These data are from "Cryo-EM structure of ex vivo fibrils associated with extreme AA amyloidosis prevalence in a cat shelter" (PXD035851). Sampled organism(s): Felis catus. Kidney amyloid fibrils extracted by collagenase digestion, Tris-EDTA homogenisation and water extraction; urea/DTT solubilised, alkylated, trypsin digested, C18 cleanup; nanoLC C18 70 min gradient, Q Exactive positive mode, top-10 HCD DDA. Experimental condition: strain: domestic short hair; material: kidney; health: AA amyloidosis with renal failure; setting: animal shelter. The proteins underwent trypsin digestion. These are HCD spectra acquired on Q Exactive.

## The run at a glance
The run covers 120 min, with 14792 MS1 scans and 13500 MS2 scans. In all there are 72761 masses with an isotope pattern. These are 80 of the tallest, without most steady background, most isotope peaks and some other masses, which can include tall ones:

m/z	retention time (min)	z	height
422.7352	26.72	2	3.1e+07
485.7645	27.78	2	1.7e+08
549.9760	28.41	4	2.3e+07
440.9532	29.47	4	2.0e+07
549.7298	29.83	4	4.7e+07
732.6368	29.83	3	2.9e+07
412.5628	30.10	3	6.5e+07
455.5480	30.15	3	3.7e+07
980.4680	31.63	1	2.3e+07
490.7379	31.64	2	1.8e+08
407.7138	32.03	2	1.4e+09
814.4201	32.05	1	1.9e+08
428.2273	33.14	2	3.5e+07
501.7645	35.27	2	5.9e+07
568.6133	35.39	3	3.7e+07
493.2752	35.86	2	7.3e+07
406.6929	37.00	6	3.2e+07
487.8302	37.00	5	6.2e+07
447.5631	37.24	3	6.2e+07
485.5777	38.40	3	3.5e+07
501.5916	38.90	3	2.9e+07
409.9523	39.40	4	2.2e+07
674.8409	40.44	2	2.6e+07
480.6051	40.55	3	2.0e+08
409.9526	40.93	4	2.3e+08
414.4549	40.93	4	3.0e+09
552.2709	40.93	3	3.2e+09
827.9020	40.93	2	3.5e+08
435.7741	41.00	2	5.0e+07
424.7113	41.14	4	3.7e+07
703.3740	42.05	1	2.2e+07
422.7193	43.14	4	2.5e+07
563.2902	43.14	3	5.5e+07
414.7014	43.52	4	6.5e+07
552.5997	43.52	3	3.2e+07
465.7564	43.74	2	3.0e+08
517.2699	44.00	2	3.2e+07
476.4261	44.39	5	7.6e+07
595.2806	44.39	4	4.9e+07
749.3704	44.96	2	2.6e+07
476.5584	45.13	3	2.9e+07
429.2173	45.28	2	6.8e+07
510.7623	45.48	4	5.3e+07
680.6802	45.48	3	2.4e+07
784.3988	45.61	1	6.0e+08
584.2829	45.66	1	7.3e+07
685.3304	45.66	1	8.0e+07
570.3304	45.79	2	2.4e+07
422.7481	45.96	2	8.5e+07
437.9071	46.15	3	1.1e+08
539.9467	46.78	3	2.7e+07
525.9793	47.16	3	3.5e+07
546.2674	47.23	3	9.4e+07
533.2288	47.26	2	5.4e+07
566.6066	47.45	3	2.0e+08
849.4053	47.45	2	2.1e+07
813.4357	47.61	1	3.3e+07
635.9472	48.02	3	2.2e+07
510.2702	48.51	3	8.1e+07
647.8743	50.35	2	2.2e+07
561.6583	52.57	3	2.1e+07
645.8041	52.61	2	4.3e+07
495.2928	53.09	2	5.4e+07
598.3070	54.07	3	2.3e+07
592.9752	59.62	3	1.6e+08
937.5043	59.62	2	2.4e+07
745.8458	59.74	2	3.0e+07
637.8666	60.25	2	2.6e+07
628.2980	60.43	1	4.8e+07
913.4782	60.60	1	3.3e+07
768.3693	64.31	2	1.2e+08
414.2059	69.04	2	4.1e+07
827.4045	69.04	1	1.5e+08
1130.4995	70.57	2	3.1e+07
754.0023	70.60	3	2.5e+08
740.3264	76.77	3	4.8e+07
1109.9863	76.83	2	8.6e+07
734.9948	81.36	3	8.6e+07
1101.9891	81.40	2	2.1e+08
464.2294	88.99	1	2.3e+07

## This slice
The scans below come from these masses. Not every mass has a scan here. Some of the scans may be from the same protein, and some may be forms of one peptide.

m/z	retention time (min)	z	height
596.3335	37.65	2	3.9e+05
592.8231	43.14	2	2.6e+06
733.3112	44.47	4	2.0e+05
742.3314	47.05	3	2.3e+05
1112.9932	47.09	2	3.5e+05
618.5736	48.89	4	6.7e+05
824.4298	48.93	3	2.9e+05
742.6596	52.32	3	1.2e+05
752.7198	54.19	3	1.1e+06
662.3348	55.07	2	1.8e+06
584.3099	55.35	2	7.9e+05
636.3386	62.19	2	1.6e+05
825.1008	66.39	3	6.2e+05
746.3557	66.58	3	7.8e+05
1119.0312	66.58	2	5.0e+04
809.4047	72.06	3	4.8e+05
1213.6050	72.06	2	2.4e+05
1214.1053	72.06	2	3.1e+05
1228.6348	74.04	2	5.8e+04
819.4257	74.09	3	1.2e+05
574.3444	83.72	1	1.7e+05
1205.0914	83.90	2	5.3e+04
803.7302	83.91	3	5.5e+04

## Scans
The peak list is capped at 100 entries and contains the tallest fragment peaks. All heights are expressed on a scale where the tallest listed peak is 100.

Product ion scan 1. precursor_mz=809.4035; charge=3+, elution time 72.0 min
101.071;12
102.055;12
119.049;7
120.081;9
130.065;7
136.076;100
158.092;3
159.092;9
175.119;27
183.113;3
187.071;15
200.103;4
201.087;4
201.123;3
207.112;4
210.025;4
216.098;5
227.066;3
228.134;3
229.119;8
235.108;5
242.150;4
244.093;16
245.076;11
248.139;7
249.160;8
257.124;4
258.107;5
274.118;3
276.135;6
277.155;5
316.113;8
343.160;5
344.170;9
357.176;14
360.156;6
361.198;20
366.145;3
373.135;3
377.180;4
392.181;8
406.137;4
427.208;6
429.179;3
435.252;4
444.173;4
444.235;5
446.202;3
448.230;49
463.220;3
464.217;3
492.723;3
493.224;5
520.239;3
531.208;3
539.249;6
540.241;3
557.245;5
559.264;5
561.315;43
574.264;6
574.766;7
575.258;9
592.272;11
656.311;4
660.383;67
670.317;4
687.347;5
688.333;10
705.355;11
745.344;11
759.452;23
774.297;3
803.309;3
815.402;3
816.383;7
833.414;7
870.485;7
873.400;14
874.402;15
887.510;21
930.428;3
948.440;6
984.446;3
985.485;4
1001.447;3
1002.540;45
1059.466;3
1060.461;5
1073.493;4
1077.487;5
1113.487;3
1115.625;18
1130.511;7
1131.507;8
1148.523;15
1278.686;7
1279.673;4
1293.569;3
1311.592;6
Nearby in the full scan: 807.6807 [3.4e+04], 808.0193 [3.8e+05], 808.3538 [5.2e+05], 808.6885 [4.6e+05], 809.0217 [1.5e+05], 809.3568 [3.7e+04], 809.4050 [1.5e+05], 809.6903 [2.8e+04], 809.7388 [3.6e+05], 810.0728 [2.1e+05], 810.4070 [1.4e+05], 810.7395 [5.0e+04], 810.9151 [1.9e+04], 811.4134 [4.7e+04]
Interpreted peaks: 175.119 is y1+ +R; 361.198 is y2+ +W; 448.230 is y3+ +S; 561.315 is y4+ +L; 660.383 is y5+ +V; 759.452 is y6+ +V; 887.510 is y7+ +Q; 1002.540 is y8+ +D; 1115.625 is y9+ +L; 1278.686 is y10+ +Y; 276.135 is b2+ +QF; 377.180 is b3+ +T; 464.217 is b4+ +S; 592.272 is b5+ +Q; 705.355 is b6+ +L; 833.414 is b7+ +Q; 948.440 is b8+ +D; 1077.487 is b9+ +E; 1148.523 is b10+ +A; 1311.592 is b11+ +Y; 158.092 is y1-NH3+; 344.170 is y2-NH3+; 870.485 is y7-NH3+; 435.252 is y7-H2O++; 360.156 is b3-NH3+; 446.202 is b4-H2O+; 574.264 is b5-H2O+; 687.347 is b6-H2O+; 688.333 is b6-NH3+; 815.402 is b7-H2O+; 816.383 is b7-NH3+; 930.428 is b8-H2O+; 1059.466 is b9-H2O+; 1060.461 is b9-NH3+; 1130.511 is b10-H2O+; 1131.507 is b10-NH3+; 1293.569 is b11-H2O+; 101.071 is a1+; 248.139 is a2+; 183.113 is int(LS-H2O); 201.087 is int(EA); 201.123 is int(LS); 207.112 is int(AY-CO); 216.098 is int(SQ); 227.066 is int(DE-H2O); 228.134 is int(QV); 229.119 is int(LD); 235.108 is int(AY); 242.150 is int(QL); 244.093 is int(QD); 245.076 is int(DE); 249.160 is int(YL-CO); 274.118 is int(SW); 277.155 is int(YL); 316.113 is int(DEA); 343.160 is int(DQV); 357.176 is int(LQD); 373.135 is int(QDE); 392.181 is int(YLD); 444.173 is int(QDEA); 463.220 is int(AYLD); 520.239 is int(YLDQ); 102.055 is imm. E; 120.081 is imm. F; 136.076 is imm. Y; 159.092 is imm. W
Top hit: QFTSQLQDEAYLDQVVLSWR
ID confidence: 99%

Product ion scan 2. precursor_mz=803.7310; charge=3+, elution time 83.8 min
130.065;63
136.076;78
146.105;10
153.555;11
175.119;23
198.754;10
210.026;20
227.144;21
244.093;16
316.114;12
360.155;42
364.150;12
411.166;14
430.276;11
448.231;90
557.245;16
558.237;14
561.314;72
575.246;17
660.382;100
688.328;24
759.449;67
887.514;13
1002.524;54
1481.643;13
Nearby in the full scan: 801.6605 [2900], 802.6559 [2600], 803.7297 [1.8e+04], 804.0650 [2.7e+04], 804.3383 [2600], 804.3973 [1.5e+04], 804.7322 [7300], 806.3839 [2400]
Against scan 1, this peptide measures about 17.02 Da lighter. Shared peaks include scan 1's y1+, y3+, y4+, y5+, y6+ and y7+. Moved by the same mass: that scan's b3+ to 360.155, b5+ to 575.246, b6+ to 688.328.
Interpreted peaks: 175.119 is y1+ +R; 448.231 is y3+ +SW; 561.314 is y4+ +L; 660.382 is y5+ +V; 759.449 is y6+ +V; 887.514 is y7+ +Q; 360.155 is b3+ +(pyro)-QFT; 575.246 is b5+ +SQ; 688.328 is b6+ +L; 244.093 is int(QD); 316.114 is int(DEA); 364.150 is int(EAY); 136.076 is imm. Y
Top hit: (pyro)-QFTSQLQDEAYLDQVVLSWR
ID confidence: 99%

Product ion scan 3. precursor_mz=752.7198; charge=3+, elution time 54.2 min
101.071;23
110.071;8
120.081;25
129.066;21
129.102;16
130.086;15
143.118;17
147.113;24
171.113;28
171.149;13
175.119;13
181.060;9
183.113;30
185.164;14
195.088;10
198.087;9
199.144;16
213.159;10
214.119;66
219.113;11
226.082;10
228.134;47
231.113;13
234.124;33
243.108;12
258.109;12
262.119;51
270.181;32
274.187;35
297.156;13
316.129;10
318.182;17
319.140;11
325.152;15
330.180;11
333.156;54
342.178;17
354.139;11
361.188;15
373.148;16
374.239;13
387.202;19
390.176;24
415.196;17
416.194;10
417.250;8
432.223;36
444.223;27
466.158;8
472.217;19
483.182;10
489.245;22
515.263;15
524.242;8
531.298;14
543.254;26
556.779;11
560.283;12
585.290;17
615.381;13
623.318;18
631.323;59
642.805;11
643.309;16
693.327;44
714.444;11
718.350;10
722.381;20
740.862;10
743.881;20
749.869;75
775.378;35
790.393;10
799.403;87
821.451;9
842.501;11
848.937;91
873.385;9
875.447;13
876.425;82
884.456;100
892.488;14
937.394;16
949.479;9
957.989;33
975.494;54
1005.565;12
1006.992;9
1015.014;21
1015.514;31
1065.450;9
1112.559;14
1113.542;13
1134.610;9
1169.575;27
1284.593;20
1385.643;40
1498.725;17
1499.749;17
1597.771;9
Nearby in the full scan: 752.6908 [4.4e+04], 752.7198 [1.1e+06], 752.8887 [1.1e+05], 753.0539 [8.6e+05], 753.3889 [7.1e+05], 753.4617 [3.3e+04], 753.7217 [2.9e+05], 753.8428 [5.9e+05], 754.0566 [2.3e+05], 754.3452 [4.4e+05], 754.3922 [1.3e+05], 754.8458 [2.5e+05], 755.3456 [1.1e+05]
Interpreted peaks: 147.113 is y1+ +K; 374.239 is y4+ +GGI; 631.323 is y6+ +PC(cam); 718.350 is y7+ +S; 775.378 is y8+ +G; 876.425 is y9+ +T; 975.494 is y10+ +V; 1112.559 is y11+ +H; 556.779 is y11++; 1169.575 is y12+ +G; 585.290 is y12++; 1284.593 is y13+ +D; 642.805 is y13++; 1385.643 is y14+ +T; 693.327 is y14++; 1498.725 is y15+ +I; 749.869 is y15++; 799.403 is y16++ +V; 848.937 is y17++ +V; 884.456 is y18++ +A; 957.989 is y19++ +F; 1015.014 is y20++ +N; 129.066 is b2+ +GA; 228.134 is b3+ +V; 342.178 is b4+ +N; 489.245 is b5+ +F; 560.283 is b6+ +A; 129.102 is y1-H2O+; 130.086 is y1-NH3+; 740.862 is y15-H2O++; 790.393 is y16-H2O++; 875.447 is y18-H2O++; 949.479 is y19-NH3++; 325.152 is b4-NH3+; 472.217 is b5-NH3+; 543.254 is b6-NH3+; 101.071 is a2+; 143.118 is int(AV-CO); 171.113 is int(AV); 171.149 is int(VV-CO); 185.164 is int(VI-CO); 195.088 is int(GH); 199.144 is int(VV); 213.159 is int(VI); 214.119 is int(VN); 219.113 is int(FA); 234.124 is int(NF-CO); 262.119 is int(NF); 270.181 is int(AVV); 318.182 is int(FAV); 333.156 is int(NFA); 361.188 is int(VNF); 417.250 is int(FAVV); 432.223 is int(AVNF); 110.071 is imm. H; 120.081 is imm. F; 643.309 is y13++ 13C; 1015.514 is y20++ 13C
Top hit: GAVNFAVVITDGHVTGSPC(cam)GGIK
ID confidence: 99%

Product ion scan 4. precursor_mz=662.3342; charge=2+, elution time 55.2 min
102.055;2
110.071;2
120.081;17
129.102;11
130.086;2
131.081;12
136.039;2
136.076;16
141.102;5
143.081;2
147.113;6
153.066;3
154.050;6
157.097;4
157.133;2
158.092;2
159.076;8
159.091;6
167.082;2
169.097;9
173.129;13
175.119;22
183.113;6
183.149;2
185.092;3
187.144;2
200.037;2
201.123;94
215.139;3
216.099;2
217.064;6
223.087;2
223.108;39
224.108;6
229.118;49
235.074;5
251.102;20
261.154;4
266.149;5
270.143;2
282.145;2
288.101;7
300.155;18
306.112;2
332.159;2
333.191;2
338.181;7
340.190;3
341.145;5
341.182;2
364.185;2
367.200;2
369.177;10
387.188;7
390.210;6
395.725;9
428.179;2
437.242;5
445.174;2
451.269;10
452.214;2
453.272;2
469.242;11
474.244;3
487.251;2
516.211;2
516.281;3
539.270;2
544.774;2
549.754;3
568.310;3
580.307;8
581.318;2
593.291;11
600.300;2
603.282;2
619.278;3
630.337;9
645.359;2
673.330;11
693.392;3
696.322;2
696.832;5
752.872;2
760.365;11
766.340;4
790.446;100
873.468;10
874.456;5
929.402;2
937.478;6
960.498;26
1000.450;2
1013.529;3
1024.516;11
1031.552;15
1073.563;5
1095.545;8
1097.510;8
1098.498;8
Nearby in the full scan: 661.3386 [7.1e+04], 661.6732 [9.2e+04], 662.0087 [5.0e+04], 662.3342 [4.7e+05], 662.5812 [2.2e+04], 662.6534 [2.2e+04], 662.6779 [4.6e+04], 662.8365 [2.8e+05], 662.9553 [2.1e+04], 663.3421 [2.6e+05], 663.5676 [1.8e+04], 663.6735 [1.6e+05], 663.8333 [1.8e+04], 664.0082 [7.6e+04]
Interpreted peaks: 175.119 is y1+ +R; 338.181 is y2+ +Y; 451.269 is y3+ +L; 580.307 is y4+ +E; 693.392 is y5+ +L; 790.446 is y6+ +P; 395.725 is y6++; 937.478 is y7+ +M(ox); 469.242 is y7++; 1024.516 is y8+ +S; 1095.545 is y9+ +A; 229.118 is b2+ +DI; 300.155 is b3+ +A; 387.188 is b4+ +S; 158.092 is y1-NH3+; 437.242 is y7-CH4SO++; 1031.552 is y9-CH4SO+; 539.270 is y9-H2O++; 282.145 is b3-H2O+; 369.177 is b4-H2O+; 516.211 is b5-H2O+; 201.123 is a2+; 630.337 is precursor-CH4SO++; 131.081 is int(AS-CO); 159.076 is int(AS); 217.064 is int(SM(ox)-H2O); 235.074 is int(SM(ox)); 288.101 is int(ASM(ox)-H2O); 306.112 is int(ASM(ox)); 453.272 is int(PLEL); 102.055 is imm. E; 136.076 is imm. Y
Top hit: DIASM(ox)PLELYR
ID confidence: 99%

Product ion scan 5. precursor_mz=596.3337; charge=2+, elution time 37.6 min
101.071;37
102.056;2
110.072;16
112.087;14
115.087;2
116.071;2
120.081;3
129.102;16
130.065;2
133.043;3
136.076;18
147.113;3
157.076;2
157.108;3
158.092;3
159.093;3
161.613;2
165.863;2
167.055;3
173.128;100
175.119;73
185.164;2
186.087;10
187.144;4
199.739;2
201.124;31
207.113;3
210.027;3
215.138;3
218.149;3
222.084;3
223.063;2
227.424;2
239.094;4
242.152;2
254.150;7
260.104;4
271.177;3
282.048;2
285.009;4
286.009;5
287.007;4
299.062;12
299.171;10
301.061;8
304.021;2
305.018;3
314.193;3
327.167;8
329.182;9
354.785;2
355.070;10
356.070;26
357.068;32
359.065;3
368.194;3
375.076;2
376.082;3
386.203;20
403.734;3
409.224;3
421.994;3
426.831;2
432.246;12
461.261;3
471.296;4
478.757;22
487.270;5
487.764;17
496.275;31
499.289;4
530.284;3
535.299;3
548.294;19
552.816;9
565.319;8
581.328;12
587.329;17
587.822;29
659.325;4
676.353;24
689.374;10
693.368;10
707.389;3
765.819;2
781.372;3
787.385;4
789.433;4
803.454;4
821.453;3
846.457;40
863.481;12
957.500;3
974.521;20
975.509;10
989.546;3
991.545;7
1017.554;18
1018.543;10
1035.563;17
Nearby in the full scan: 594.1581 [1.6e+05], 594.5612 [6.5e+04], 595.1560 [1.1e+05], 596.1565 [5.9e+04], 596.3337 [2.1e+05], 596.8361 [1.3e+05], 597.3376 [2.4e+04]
Interpreted peaks: 175.119 is y1+ +R; 565.319 is y4+ +SFR; 403.734 is y6++ +IQ; 863.481 is y7+ +G; 432.246 is y7++; 991.545 is y8+ +Q; 496.275 is y8++; 552.816 is y9++ +L; 201.124 is b2+ +SL; 329.182 is b3+ +Q; 386.203 is b4+ +G; 499.289 is b5+ +I; 1017.554 is b9+; 157.108 is y1-H2O+; 158.092 is y1-NH3+; 314.193 is y2-NH3+; 461.261 is y3-NH3+; 548.294 is y4-NH3+; 676.353 is y5-NH3+; 789.433 is y6-NH3+; 846.457 is y7-NH3+; 974.521 is y8-NH3+; 487.270 is y8-H2O++; 487.764 is y8-NH3++; 368.194 is b4-H2O+; 173.128 is a2+; 471.296 is a5+; 587.329 is precursor-H2O++; 587.822 is precursor-NH3++; 186.087 is int(QG); 242.152 is int(LQ); 299.171 is int(LQG); 101.071 is imm. Q; 112.087 is imm. R-NH3; 120.081 is imm. F
Top hit: SLQGIQSFRR
ID confidence: 99%

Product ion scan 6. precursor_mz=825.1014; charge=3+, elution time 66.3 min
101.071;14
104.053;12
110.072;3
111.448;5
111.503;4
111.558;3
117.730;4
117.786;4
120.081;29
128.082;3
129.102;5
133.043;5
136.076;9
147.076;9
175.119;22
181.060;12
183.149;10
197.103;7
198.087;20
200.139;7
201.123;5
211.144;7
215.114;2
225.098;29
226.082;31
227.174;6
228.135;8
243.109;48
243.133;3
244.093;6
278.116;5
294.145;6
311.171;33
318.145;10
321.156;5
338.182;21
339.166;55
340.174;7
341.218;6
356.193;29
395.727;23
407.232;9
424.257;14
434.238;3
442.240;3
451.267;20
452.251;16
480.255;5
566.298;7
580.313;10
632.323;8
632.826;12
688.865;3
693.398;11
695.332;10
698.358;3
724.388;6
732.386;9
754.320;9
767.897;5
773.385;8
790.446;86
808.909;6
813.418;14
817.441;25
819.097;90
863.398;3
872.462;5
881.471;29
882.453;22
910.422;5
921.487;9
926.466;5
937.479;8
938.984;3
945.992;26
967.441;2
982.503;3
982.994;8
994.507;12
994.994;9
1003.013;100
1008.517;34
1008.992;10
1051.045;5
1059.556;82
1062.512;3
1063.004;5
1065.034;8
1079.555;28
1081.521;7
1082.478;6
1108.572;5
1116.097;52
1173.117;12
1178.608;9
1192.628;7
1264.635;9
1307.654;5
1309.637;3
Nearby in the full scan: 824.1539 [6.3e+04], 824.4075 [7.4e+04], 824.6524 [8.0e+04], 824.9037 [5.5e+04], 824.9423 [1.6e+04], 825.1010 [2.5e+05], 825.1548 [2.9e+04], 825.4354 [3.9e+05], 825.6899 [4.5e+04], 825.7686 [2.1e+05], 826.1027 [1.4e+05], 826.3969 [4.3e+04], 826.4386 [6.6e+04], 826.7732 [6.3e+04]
Against scan 4, this peptide measures about 1149.63 Da heavier. The peaks in common include that scan's y1+, y2+, y3+, y4+, y5+, y6+ and y6++.
Interpreted peaks: 175.119 is y1+ +R; 338.182 is y2+ +Y; 451.267 is y3+ +L; 580.313 is y4+ +E; 693.398 is y5+ +L; 790.446 is y6+ +P; 395.727 is y6++; 921.487 is y7+ +M; 1008.517 is y8+ +S; 1079.555 is y9+ +A; 732.386 is y12++ +RDI; 817.441 is y14++ +GL; 881.471 is y15++ +Q; 945.992 is y16++ +E; 1003.013 is y17++ +N; 1059.556 is y18++ +L; 1116.097 is y19++ +L; 1173.117 is y20++ +N; 243.109 is b2+ +QN; 356.193 is b3+ +L; 321.156 is y2-NH3+; 434.238 is y3-NH3+; 872.462 is y15-H2O++; 937.479 is y16-NH3++; 994.507 is y17-NH3++; 1051.045 is y18-NH3++; 225.098 is b2-H2O+; 226.082 is b2-NH3+; 339.166 is b3-NH3+; 452.251 is b4-NH3+; 566.298 is b5-NH3+; 695.332 is b6-NH3+; 1264.635 is b11-NH3+; 632.323 is b11-H2O++; 688.865 is b12-H2O++; 724.388 is b13-H2O++; 767.897 is b14-H2O++; 938.984 is b17-NH3++; 101.071 is a1+; 215.114 is a2+; 819.097 is precursor-H2O+++; 183.149 is int(PL-CO); 200.139 is int(NL-CO); 211.144 is int(PL); 227.174 is int(LL); 228.135 is int(NL); 243.133 is int(LE); 244.093 is int(NE); 341.218 is int(NLL); 442.240 is int(GLRD); 104.053 is imm. M; 136.076 is imm. Y; 632.826 is b11-H2O++ 13C
Top hit: QNLLNEQGLRDIASMPLELYR
ID confidence: 99%

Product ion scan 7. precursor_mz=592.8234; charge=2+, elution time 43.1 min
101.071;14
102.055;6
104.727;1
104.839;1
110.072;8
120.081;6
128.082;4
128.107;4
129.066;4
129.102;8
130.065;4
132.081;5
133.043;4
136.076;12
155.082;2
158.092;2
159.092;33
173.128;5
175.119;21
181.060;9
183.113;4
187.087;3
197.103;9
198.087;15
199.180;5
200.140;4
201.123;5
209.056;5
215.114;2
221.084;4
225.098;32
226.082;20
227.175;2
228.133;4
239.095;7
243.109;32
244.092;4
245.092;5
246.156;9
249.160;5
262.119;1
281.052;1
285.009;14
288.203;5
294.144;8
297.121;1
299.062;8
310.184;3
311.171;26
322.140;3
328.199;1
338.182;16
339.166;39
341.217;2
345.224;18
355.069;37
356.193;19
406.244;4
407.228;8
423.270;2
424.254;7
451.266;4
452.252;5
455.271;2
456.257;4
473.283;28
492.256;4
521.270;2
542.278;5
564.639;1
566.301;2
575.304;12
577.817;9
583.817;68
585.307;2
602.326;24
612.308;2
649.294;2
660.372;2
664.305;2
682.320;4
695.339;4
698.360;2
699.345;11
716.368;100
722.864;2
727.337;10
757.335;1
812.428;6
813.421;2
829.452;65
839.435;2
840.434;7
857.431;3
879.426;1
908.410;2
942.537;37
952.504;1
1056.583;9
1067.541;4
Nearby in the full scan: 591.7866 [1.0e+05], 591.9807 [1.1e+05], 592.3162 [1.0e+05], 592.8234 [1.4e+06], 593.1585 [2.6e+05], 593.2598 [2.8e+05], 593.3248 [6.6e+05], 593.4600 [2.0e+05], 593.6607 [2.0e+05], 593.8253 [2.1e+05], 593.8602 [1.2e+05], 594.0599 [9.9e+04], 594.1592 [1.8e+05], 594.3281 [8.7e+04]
Compared with scan 6, the neutral mass is about 1288.65 Da lighter. The peaks in common include that scan's b2+, b3+ and y1+.
Interpreted peaks: 175.119 is y1+ +R; 288.203 is y2+ +L; 345.224 is y3+ +G; 473.283 is y4+ +Q; 602.326 is y5+ +E; 716.368 is y6+ +N; 829.452 is y7+ +L; 942.537 is y8+ +L; 1056.583 is y9+ +N; 243.109 is b2+ +QN; 356.193 is b3+ +L; 158.092 is y1-NH3+; 455.271 is y4-H2O+; 456.257 is y4-NH3+; 698.360 is y6-H2O+; 699.345 is y6-NH3+; 812.428 is y7-NH3+; 225.098 is b2-H2O+; 226.082 is b2-NH3+; 338.182 is b3-H2O+; 339.166 is b3-NH3+; 451.266 is b4-H2O+; 452.252 is b4-NH3+; 695.339 is b6-NH3+; 879.426 is b8-H2O+; 101.071 is a1+; 215.114 is a2+; 328.199 is a3+; 583.817 is precursor-H2O++; 199.180 is int(LL-CO); 200.140 is int(NL-CO); 227.175 is int(LL); 228.133 is int(NL); 244.092 is int(NE); 341.217 is int(NLL); 102.055 is imm. E
Top hit: QNLLNEQGLR
ID confidence: 99%

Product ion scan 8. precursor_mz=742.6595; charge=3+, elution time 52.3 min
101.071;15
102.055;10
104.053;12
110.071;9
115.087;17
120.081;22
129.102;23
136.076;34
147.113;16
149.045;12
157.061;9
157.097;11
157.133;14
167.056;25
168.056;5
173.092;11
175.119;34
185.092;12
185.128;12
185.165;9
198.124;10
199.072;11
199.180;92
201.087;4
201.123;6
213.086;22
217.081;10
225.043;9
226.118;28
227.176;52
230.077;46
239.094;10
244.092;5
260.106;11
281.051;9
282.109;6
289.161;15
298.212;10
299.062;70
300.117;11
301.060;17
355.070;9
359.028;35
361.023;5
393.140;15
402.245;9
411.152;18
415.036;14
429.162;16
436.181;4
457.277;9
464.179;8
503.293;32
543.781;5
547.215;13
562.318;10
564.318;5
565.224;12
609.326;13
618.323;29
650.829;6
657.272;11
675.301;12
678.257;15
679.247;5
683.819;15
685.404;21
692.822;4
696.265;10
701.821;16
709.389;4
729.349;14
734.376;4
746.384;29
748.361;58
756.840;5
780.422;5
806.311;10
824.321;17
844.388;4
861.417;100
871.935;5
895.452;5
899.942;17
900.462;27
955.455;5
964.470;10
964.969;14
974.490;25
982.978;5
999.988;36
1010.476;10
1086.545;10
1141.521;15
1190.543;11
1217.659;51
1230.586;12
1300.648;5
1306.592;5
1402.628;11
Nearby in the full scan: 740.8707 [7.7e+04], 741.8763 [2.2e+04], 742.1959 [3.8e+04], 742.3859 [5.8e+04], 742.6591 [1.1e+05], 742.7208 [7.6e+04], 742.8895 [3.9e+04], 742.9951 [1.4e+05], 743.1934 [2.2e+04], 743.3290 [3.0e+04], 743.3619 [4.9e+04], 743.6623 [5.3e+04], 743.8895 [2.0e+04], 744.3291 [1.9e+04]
Interpreted peaks: 175.119 is y1+ +R; 289.161 is y2+ +N; 402.245 is y3+ +I; 503.293 is y4+ +T; 618.323 is y5+ +D; 746.384 is y6+ +Q; 974.490 is y8+ +ID; 1402.628 is y12+; 701.821 is y12++; 230.077 is b2+ +N(deam)N; 393.140 is b3+ +Y; 464.179 is b4+ +A; 565.224 is b5+ +T; 696.265 is b6+ +M; 824.321 is b7+ +Q; 729.349 is y6-NH3+; 844.388 is y7-NH3+; 692.822 is y12-H2O++; 756.840 is y13-H2O++; 547.215 is b5-H2O+; 678.257 is b6-H2O+; 806.311 is b7-H2O+; 436.181 is a4+; 282.109 is int(PDS-H2O); 300.117 is int(PDS); 429.162 is int(PDSE); 657.272 is int(PDSEID); 101.071 is imm. Q; 102.055 is imm. E; 104.053 is imm. M; 136.076 is imm. Y
Top hit: N(deam)NYATMQPDSEIDQDTINR
ID confidence: 60%
Also possible: NN(deam)YATMQPDSEIDQDTINR [40%]

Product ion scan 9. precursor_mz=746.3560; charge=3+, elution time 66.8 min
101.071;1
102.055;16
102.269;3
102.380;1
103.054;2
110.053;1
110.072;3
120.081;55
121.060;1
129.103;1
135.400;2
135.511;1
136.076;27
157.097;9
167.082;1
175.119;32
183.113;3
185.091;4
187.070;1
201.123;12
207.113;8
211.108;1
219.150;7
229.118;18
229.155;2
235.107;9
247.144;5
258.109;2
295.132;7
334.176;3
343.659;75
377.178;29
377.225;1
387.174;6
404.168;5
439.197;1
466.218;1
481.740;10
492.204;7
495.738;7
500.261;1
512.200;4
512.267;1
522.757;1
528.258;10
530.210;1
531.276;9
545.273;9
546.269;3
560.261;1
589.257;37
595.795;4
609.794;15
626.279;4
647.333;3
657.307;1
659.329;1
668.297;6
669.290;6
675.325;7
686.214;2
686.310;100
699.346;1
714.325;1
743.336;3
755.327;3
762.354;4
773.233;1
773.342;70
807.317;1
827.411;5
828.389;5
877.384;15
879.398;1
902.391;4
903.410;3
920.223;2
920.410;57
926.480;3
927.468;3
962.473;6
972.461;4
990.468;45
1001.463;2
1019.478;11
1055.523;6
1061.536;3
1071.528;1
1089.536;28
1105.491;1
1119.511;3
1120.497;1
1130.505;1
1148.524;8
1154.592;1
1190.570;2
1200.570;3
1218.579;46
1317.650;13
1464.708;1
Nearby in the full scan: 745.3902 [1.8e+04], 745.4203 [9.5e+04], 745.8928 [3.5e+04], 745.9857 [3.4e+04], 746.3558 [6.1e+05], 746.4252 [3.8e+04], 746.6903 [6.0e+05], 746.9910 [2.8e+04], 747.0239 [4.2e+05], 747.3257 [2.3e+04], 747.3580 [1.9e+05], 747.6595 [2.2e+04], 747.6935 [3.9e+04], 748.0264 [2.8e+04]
Interpreted peaks: 175.119 is y1+ +R; 377.178 is y3+ +SD; 492.204 is y4+ +D; 589.257 is y5+ +P; 295.132 is y5++; 686.310 is y6+ +P; 343.659 is y6++; 773.342 is y7+ +S; 387.174 is y7++; 920.410 is y8+ +F; 1019.478 is y9+ +V; 1148.524 is y10+ +E; 528.258 is b5+; 675.325 is b6+ +F; 762.354 is b7+ +S; 877.384 is b8+ +D; 439.197 is b8++; 990.468 is b9+ +L; 495.738 is b9++; 1089.536 is b10+ +V; 545.273 is b10++; 1218.579 is b11+ +E; 609.794 is b11++; 1317.650 is b12+ +V; 659.329 is b12++; 1464.708 is b13+ +F; 668.297 is y6-H2O+; 669.290 is y6-NH3+; 755.327 is y7-H2O+; 1001.463 is y9-H2O+; 1130.505 is y10-H2O+; 972.461 is b9-H2O+; 1071.528 is b10-H2O+; 1200.570 is b11-H2O+; 500.261 is a5+; 647.333 is a6+; 962.473 is a9+; 1061.536 is a10+; 157.097 is int(SP-CO); 167.082 is int(SP-H2O); 185.091 is int(SP); 201.123 is int(DL-CO); 207.113 is int(FS-CO); 219.150 is int(VF-CO); 229.118 is int(DL); 235.107 is int(FS); 247.144 is int(VF); 334.176 is int(VFS); 512.200 is int(PPDSD); 102.055 is imm. E; 110.072 is imm. H; 120.081 is imm. F; 136.076 is imm. Y
Top hit: YGGLHFSDLVEVFSPPDSDR
ID confidence: 99%

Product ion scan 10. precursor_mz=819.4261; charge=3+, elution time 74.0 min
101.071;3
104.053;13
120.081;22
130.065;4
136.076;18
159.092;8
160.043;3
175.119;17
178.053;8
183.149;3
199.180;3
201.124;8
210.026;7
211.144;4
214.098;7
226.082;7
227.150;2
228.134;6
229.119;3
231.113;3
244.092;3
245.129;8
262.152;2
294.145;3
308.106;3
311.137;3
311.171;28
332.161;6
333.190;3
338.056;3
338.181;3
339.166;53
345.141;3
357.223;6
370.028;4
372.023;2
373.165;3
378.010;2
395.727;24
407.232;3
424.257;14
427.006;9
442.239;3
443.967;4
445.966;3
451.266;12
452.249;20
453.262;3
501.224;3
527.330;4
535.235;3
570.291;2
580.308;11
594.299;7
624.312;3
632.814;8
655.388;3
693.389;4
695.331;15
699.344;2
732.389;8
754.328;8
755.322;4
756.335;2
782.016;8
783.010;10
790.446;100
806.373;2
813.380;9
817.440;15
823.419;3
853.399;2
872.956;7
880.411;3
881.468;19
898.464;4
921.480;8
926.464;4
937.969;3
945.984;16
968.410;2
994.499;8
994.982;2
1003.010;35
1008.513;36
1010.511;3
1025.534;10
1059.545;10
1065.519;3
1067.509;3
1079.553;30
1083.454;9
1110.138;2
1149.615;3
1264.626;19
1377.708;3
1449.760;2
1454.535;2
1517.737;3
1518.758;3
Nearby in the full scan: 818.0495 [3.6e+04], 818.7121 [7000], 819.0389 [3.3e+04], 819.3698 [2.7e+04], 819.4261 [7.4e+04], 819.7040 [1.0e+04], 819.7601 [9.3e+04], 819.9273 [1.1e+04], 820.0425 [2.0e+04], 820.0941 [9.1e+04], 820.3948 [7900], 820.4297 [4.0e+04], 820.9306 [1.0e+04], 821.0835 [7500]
Compared with scan 6, this peptide measures about 17.03 Da lighter. Recurring here: that scan's y8+, y9+, y12++, y14++, y15++, y16++, y17++ and y18++. Moved by the same mass: scan 6's b2+ to 226.082, b3+ to 339.166.
Interpreted peaks: 175.119 is y1+ +R; 338.181 is y2+ +Y; 451.266 is y3+ +L; 580.308 is y4+ +E; 693.389 is y5+ +L; 790.446 is y6+ +P; 395.727 is y6++; 921.480 is y7+ +M; 1008.513 is y8+ +S; 1079.553 is y9+ +A; 732.389 is y12++ +RDI; 817.440 is y14++ +GL; 881.468 is y15++ +Q; 945.984 is y16++ +E; 1003.010 is y17++ +N; 1059.545 is y18++ +L; 226.082 is b2+ +(pyro)-QN; 339.166 is b3+ +L; 452.249 is b4+ +L; 695.331 is b6+ +NE; 880.411 is b8+ +QG; 1149.615 is b10+ +LR; 1264.626 is b11+ +D; 632.814 is b11++; 1377.708 is b12+ +I; 872.956 is y15-NH3++; 806.373 is b7-NH3+; 624.312 is b11-NH3++; 1518.758 is b14-NH3+; 994.499 is b18-H2O++; 994.982 is b18-NH3++; 311.171 is a3+; 424.257 is a4+; 183.149 is int(PL-CO); 201.124 is int(DI-CO); 211.144 is int(PL); 228.134 is int(NL); 229.119 is int(DI); 244.092 is int(NE); 442.239 is int(GLRD); 101.071 is imm. Q; 104.053 is imm. M; 136.076 is imm. Y
Top hit: (pyro)-QNLLNEQGLRDIASMPLELYR
ID confidence: 99%

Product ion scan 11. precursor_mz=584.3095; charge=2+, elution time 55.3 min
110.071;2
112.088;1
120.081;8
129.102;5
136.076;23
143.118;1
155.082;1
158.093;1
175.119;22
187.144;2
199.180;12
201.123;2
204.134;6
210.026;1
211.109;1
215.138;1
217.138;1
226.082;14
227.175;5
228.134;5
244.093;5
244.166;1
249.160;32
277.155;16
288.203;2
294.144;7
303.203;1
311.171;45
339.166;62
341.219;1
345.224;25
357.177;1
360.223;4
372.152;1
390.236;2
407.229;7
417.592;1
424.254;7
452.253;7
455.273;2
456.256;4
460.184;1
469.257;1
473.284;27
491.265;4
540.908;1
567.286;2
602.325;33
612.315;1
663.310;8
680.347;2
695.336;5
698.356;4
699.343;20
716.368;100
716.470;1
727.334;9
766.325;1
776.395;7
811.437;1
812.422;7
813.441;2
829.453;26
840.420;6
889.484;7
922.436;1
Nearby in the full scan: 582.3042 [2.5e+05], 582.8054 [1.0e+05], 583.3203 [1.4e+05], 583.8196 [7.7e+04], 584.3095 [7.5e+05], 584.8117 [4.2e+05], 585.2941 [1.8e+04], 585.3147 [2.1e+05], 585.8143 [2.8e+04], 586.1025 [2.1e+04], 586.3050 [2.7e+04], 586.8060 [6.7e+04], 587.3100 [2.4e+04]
Against scan 7, the neutral mass is about 17.03 Da lighter. Recurring here: that scan's y1+, y2+, y3+, y4+, y5+, y6+ and y7+. Moved by the same mass: scan 7's b2+ to 226.082, b3+ to 339.166.
Interpreted peaks: 175.119 is y1+ +R; 288.203 is y2+ +L; 345.224 is y3+ +G; 473.284 is y4+ +Q; 602.325 is y5+ +E; 716.368 is y6+ +N; 829.453 is y7+ +L; 226.082 is b2+ +(pyro)-QN; 339.166 is b3+ +L; 452.253 is b4+ +L; 695.336 is b6+ +NE; 158.093 is y1-NH3+; 455.273 is y4-H2O+; 456.256 is y4-NH3+; 698.356 is y6-H2O+; 699.343 is y6-NH3+; 811.437 is y7-H2O+; 812.422 is y7-NH3+; 311.171 is a3+; 424.254 is a4+; 199.180 is int(LL-CO); 227.175 is int(LL); 228.134 is int(NL); 244.093 is int(NE); 341.219 is int(NLL); 357.177 is int(LNE); 372.152 is int(NEQ); 112.088 is imm. R-NH3
Top hit: (pyro)-QNLLNEQGLR
ID confidence: 99%

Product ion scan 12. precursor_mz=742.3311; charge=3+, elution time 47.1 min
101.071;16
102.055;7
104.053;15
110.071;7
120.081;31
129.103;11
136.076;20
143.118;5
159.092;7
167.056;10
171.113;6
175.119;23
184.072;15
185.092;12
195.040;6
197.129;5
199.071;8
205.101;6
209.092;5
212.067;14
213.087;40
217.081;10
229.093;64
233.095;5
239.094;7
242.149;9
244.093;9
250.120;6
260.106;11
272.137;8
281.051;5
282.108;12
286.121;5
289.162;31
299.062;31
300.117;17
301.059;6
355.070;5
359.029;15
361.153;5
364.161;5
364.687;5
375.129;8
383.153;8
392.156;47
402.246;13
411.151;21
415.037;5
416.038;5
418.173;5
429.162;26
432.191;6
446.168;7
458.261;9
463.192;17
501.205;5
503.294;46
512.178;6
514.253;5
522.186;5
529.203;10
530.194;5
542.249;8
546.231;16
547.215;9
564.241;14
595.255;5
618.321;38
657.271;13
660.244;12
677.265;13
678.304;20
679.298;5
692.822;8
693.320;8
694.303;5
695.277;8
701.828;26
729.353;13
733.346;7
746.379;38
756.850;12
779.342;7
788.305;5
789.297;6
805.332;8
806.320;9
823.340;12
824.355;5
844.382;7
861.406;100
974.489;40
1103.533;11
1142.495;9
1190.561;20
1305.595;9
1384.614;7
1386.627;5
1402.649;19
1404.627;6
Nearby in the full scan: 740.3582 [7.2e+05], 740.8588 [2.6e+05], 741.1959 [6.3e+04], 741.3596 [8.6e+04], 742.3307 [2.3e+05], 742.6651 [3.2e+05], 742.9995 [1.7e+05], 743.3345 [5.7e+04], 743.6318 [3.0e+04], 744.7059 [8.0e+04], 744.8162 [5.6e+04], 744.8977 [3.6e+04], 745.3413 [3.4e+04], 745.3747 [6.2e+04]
Interpreted peaks: 175.119 is y1+ +R; 289.162 is y2+ +N; 402.246 is y3+ +I; 503.294 is y4+ +T; 618.321 is y5+ +D; 746.379 is y6+ +Q; 861.406 is y7+ +D; 974.489 is y8+ +I; 1103.533 is y9+ +E; 1190.561 is y10+ +S; 1305.595 is y11+ +D; 1402.649 is y12+ +P; 701.828 is y12++; 229.093 is b2+ +NN; 392.156 is b3+ +Y; 463.192 is b4+ +A; 564.241 is b5+ +T; 695.277 is b6+ +M; 823.340 is b7+ +Q; 272.137 is y2-NH3+; 729.353 is y6-NH3+; 364.687 is y6-H2O++; 844.382 is y7-NH3+; 692.822 is y12-H2O++; 756.850 is y13-H2O++; 212.067 is b2-NH3+; 375.129 is b3-NH3+; 446.168 is b4-NH3+; 546.231 is b5-H2O+; 547.215 is b5-NH3+; 677.265 is b6-H2O+; 805.332 is b7-H2O+; 806.320 is b7-NH3+; 364.161 is a3+; 185.092 is int(PD-CO); 199.071 is int(SE-H2O); 205.101 is int(TM-CO); 213.087 is int(PD); 217.081 is int(SE); 233.095 is int(TM); 244.093 is int(DQ); 260.106 is int(MQ); 282.108 is int(PDS-H2O); 300.117 is int(PDS); 361.153 is int(TMQ); 429.162 is int(PDSE); 432.191 is int(ATMQ); 542.249 is int(PDSEI); 657.271 is int(PDSEID); 101.071 is imm. Q; 102.055 is imm. E; 104.053 is imm. M; 136.076 is imm. Y; 693.320 is y12-H2O++ 13C
Top hit: NNYATMQPDSEIDQDTINR
ID confidence: 99%

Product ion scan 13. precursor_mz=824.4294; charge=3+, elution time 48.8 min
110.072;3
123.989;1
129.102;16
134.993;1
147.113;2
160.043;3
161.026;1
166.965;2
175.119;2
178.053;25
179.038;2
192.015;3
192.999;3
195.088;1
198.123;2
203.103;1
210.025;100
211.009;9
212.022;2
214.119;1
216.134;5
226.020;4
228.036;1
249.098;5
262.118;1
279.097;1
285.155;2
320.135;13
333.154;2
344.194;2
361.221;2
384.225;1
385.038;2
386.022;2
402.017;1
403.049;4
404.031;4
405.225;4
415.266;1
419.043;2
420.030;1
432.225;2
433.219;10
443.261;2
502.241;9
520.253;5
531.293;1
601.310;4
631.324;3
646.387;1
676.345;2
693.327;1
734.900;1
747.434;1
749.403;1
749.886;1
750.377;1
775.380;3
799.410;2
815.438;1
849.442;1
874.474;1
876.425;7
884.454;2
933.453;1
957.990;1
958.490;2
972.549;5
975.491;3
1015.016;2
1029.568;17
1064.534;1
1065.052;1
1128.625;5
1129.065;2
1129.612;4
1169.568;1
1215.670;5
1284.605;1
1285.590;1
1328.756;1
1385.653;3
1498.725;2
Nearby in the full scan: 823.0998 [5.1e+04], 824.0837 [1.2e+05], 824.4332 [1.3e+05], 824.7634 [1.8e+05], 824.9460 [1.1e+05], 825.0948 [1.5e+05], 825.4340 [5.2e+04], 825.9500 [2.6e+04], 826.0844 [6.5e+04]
Relative to scan 3, the neutral mass is about 215.13 Da heavier. Shared peaks include scan 3's y13+, y14+, y14++, y15+, y16++, y18++, y19++ and y20++. Shifted by that mass: that scan's b2+ to 344.194 (b4+ here), b3+ to 443.261 (b5+ here).
Interpreted peaks: 147.113 is y1+ +K; 631.324 is y6+; 775.380 is y8+ +GS; 876.425 is y9+ +T; 975.491 is y10+ +V; 1169.568 is y12+ +GH; 1284.605 is y13+ +D; 1385.653 is y14+ +T; 693.327 is y14++; 1498.725 is y15+ +I; 799.410 is y16++ +V; 884.454 is y18++ +AV; 957.990 is y19++ +F; 1015.016 is y20++ +N; 1064.534 is y21++ +V; 216.134 is b2+ +SK; 344.194 is b4+ +GA; 443.261 is b5+ +V; 874.474 is b9+; 129.102 is y1-H2O+; 198.123 is b2-H2O+; 415.266 is a5+; 110.072 is imm. H; 958.490 is y19++ 13C
Top hit: SKGAVNFAVVITDGHVTGSPC(cam)GGIK
ID confidence: 90%

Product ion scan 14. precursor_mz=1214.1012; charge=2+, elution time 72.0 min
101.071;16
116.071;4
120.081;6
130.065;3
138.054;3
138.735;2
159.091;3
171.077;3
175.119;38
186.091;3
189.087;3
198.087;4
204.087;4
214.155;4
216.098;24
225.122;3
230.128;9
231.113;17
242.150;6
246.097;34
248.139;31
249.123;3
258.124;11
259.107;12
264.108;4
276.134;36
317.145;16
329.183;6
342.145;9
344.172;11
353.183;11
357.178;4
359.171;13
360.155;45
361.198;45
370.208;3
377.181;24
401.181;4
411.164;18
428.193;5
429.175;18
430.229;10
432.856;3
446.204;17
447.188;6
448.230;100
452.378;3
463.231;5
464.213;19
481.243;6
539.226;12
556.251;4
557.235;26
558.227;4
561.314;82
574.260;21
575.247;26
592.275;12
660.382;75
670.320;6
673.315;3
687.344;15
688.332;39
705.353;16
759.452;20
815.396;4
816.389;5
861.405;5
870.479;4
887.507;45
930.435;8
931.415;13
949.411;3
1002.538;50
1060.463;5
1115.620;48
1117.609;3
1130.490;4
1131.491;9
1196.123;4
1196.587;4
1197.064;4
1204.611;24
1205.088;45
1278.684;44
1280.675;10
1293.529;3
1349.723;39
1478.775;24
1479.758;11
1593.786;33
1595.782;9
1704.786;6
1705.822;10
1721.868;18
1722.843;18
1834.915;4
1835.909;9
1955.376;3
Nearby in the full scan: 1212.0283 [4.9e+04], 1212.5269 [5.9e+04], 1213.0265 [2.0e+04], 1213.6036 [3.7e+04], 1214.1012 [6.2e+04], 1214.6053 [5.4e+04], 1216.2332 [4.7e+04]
Interpreted peaks: 175.119 is y1+ +R; 361.198 is y2+ +W; 448.230 is y3+ +S; 561.314 is y4+ +L; 660.382 is y5+ +V; 759.452 is y6+ +V; 887.507 is y7+ +Q; 1002.538 is y8+ +D; 1115.620 is y9+ +L; 1278.684 is y10+ +Y; 1349.723 is y11+ +A; 1478.775 is y12+ +E; 1593.786 is y13+ +D; 1834.915 is y15+ +LQ; 276.134 is b2+ +QF; 377.181 is b3+ +T; 464.213 is b4+ +S; 592.275 is b5+ +Q; 705.353 is b6+ +L; 344.172 is y2-NH3+; 870.479 is y7-NH3+; 258.124 is b2-H2O+; 259.107 is b2-NH3+; 359.171 is b3-H2O+; 360.155 is b3-NH3+; 446.204 is b4-H2O+; 447.188 is b4-NH3+; 574.260 is b5-H2O+; 575.247 is b5-NH3+; 687.344 is b6-H2O+; 688.332 is b6-NH3+; 815.396 is b7-H2O+; 816.389 is b7-NH3+; 930.435 is b8-H2O+; 931.415 is b8-NH3+; 1060.463 is b9-NH3+; 1131.491 is b10-NH3+; 101.071 is a1+; 248.139 is a2+; 1205.088 is precursor-NH3++; 171.077 is int(TS-H2O); 189.087 is int(TS); 198.087 is int(SQ-H2O); 214.155 is int(QL-CO); 216.098 is int(SQ); 231.113 is int(FT-H2O); 242.150 is int(QL); 249.123 is int(FT); 317.145 is int(TSQ); 329.183 is int(SQL); 357.178 is int(LQD); 370.208 is int(QLQ); 430.229 is int(TSQL); 120.081 is imm. F; 159.091 is imm. W; 1835.909 is y15+ 13C
Top hit: QFTSQLQDEAYLDQVVLSWR via the M+1 peak
ID confidence: 99%

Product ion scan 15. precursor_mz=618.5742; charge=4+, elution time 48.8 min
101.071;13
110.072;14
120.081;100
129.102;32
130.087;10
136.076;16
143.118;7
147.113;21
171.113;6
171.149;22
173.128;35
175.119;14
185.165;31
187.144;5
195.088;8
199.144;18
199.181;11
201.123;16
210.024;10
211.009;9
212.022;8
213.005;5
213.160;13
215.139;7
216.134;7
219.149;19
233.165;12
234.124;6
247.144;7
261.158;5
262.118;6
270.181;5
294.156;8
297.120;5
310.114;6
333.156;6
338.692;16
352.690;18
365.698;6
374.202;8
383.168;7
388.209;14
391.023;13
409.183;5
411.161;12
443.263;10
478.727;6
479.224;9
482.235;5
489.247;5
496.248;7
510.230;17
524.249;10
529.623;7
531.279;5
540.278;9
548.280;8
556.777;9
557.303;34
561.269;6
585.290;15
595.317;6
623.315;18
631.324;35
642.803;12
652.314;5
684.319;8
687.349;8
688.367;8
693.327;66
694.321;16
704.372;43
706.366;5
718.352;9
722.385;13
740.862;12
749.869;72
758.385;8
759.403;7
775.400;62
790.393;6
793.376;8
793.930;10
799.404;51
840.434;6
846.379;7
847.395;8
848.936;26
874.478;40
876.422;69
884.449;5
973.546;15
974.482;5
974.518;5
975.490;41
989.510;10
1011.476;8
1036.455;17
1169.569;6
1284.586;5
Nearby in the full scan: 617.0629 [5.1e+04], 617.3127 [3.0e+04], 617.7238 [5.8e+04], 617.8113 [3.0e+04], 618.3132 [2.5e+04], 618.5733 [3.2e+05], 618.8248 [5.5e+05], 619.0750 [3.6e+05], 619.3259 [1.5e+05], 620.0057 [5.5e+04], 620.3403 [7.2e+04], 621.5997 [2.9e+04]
The same neutral mass as scan 13, in a different charge state and at about the same time. The peaks in common include that scan's y1+, y6+, y9+, y10+, y12+, y14++, y16++ and y18++.
Interpreted peaks: 147.113 is y1+ +K; 631.324 is y6+; 718.352 is y7+ +S; 876.422 is y9+ +TG; 975.490 is y10+ +V; 556.777 is y11++ +H; 1169.569 is y12+ +G; 585.290 is y12++; 642.803 is y13++ +D; 693.327 is y14++ +T; 749.869 is y15++ +I; 799.404 is y16++ +V; 848.936 is y17++ +V; 884.449 is y18++ +A; 216.134 is b2+ +SK; 443.263 is b5+ +GAV; 557.303 is b6+ +N; 704.372 is b7+ +F; 352.690 is b7++; 388.209 is b8++ +A; 874.478 is b9+ +V; 973.546 is b10+ +V; 129.102 is y1-H2O+; 130.087 is y1-NH3+; 684.319 is y14-H2O++; 740.862 is y15-H2O++; 790.393 is y16-H2O++; 540.278 is b6-NH3+; 687.349 is b7-NH3+; 758.385 is b8-NH3+; 840.434 is b17-NH3++; 143.118 is int(AV-CO); 171.113 is int(AV); 171.149 is int(VV-CO); 173.128 is int(VT-CO); 185.165 is int(VI-CO); 187.144 is int(IT-CO); 195.088 is int(GH); 199.144 is int(VV); 201.123 is int(VT); 213.160 is int(VI); 215.139 is int(IT); 234.124 is int(NF-CO); 262.118 is int(NF); 270.181 is int(AVV); 294.156 is int(GHV); 310.114 is int(DGH); 333.156 is int(NFA); 409.183 is int(DGHV); 411.161 is int(TDGH); 110.072 is imm. H; 120.081 is imm. F
Top hit: SKGAVNFAVVITDGHVTGSPC(cam)GGIK
ID confidence: 99%

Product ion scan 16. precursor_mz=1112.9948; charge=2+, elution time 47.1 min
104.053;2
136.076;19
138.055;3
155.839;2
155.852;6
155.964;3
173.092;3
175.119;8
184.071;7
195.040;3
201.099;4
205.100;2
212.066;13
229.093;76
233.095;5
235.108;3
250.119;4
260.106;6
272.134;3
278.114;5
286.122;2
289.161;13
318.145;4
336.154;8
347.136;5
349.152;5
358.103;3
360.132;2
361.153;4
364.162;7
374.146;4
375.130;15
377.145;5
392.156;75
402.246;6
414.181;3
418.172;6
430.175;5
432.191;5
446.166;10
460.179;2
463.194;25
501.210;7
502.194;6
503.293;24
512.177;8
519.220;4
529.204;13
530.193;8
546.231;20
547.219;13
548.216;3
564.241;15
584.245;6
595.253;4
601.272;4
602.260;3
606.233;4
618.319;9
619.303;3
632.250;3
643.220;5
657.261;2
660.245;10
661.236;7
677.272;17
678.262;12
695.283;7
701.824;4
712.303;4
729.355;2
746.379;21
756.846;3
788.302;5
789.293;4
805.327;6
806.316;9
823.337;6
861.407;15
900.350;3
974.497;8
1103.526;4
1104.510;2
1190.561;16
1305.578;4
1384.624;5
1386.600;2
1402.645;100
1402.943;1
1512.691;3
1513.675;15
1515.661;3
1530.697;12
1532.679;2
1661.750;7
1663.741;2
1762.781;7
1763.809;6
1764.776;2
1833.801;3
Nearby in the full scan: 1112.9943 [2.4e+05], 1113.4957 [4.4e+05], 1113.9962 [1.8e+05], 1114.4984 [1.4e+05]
The same neutral mass as scan 12, in a different charge state and at about the same time. Shared peaks include that scan's y6+, y7+, y8+, y9+, y10+, y11+, y12+ and y12++.
Interpreted peaks: 175.119 is y1+ +R; 289.161 is y2+ +N; 402.246 is y3+ +I; 503.293 is y4+ +T; 618.319 is y5+ +D; 746.379 is y6+ +Q; 861.407 is y7+ +D; 974.497 is y8+ +I; 1103.526 is y9+ +E; 1190.561 is y10+ +S; 1305.578 is y11+ +D; 1402.645 is y12+ +P; 701.824 is y12++; 1530.697 is y13+ +Q; 1661.750 is y14+ +M; 1762.781 is y15+ +T; 229.093 is b2+ +NN; 392.156 is b3+ +Y; 463.194 is b4+ +A; 564.241 is b5+ +T; 695.283 is b6+ +M; 823.337 is b7+ +Q; 272.134 is y2-NH3+; 729.355 is y6-NH3+; 1384.624 is y12-H2O+; 1512.691 is y13-H2O+; 1513.675 is y13-NH3+; 756.846 is y13-H2O++; 212.066 is b2-NH3+; 374.146 is b3-H2O+; 375.130 is b3-NH3+; 446.166 is b4-NH3+; 546.231 is b5-H2O+; 547.219 is b5-NH3+; 677.272 is b6-H2O+; 678.262 is b6-NH3+; 805.327 is b7-H2O+; 806.316 is b7-NH3+; 201.099 is a2+; 364.162 is a3+; 173.092 is int(AT); 205.100 is int(TM-CO); 233.095 is int(TM); 235.108 is int(YA); 250.119 is int(NY-CO); 260.106 is int(MQ); 278.114 is int(NY); 318.145 is int(YAT-H2O); 336.154 is int(YAT); 349.152 is int(NYA); 361.153 is int(TMQ); 432.191 is int(ATMQ); 104.053 is imm. M; 136.076 is imm. Y
Top hit: NNYATMQPDSEIDQDTINR
ID confidence: 99%

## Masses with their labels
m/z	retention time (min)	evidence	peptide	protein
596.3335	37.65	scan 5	SLQGIQSFRR	COL6A2
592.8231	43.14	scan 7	QNLLNEQGLR	COL6A2
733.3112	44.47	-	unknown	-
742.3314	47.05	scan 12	NNYATMQPDSEIDQDTINR	COL6A2
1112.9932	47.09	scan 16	NNYATMQPDSEIDQDTINR	COL6A2
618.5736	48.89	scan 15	SKGAVNFAVVITDGHVTGSPC(cam)GGIK	COL6A2
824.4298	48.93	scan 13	SKGAVNFAVVITDGHVTGSPC(cam)GGIK	COL6A2
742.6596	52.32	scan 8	N(deam)NYATMQPDSEIDQDTINR (site uncertain)	COL6A2
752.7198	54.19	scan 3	GAVNFAVVITDGHVTGSPC(cam)GGIK	COL6A2
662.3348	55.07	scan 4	DIASM(ox)PLELYR	COL6A2
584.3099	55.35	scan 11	(pyro)-QNLLNEQGLR	COL6A2
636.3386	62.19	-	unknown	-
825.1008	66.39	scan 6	QNLLNEQGLRDIASMPLELYR	COL6A2
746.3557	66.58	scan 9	YGGLHFSDLVEVFSPPDSDR	COL6A2
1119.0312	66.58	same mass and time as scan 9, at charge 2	YGGLHFSDLVEVFSPPDSDR	COL6A2
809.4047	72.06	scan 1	QFTSQLQDEAYLDQVVLSWR	COL6A2
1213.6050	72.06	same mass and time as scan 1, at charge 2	QFTSQLQDEAYLDQVVLSWR	COL6A2
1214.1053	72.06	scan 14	QFTSQLQDEAYLDQVVLSWR via the M+1 peak	COL6A2
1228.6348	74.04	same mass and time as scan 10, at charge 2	(pyro)-QNLLNEQGLRDIASMPLELYR	COL6A2
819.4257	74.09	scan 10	(pyro)-QNLLNEQGLRDIASMPLELYR	COL6A2
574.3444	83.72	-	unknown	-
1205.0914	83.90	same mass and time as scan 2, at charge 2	(pyro)-QFTSQLQDEAYLDQVVLSWR	COL6A2
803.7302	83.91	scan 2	(pyro)-QFTSQLQDEAYLDQVVLSWR	COL6A2

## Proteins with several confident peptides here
- Scans 1, 2, 3, 4, 5, 6, 7, 8, 9, 10, 11, 12, 13, 14, 15 and 16: 9 peptides of VWFA domain-containing protein (COL6A2, A0ABI8AFK9). These scans cover residues 80-119, 125-134, 154-178 and 198-237 of its 1010 residues.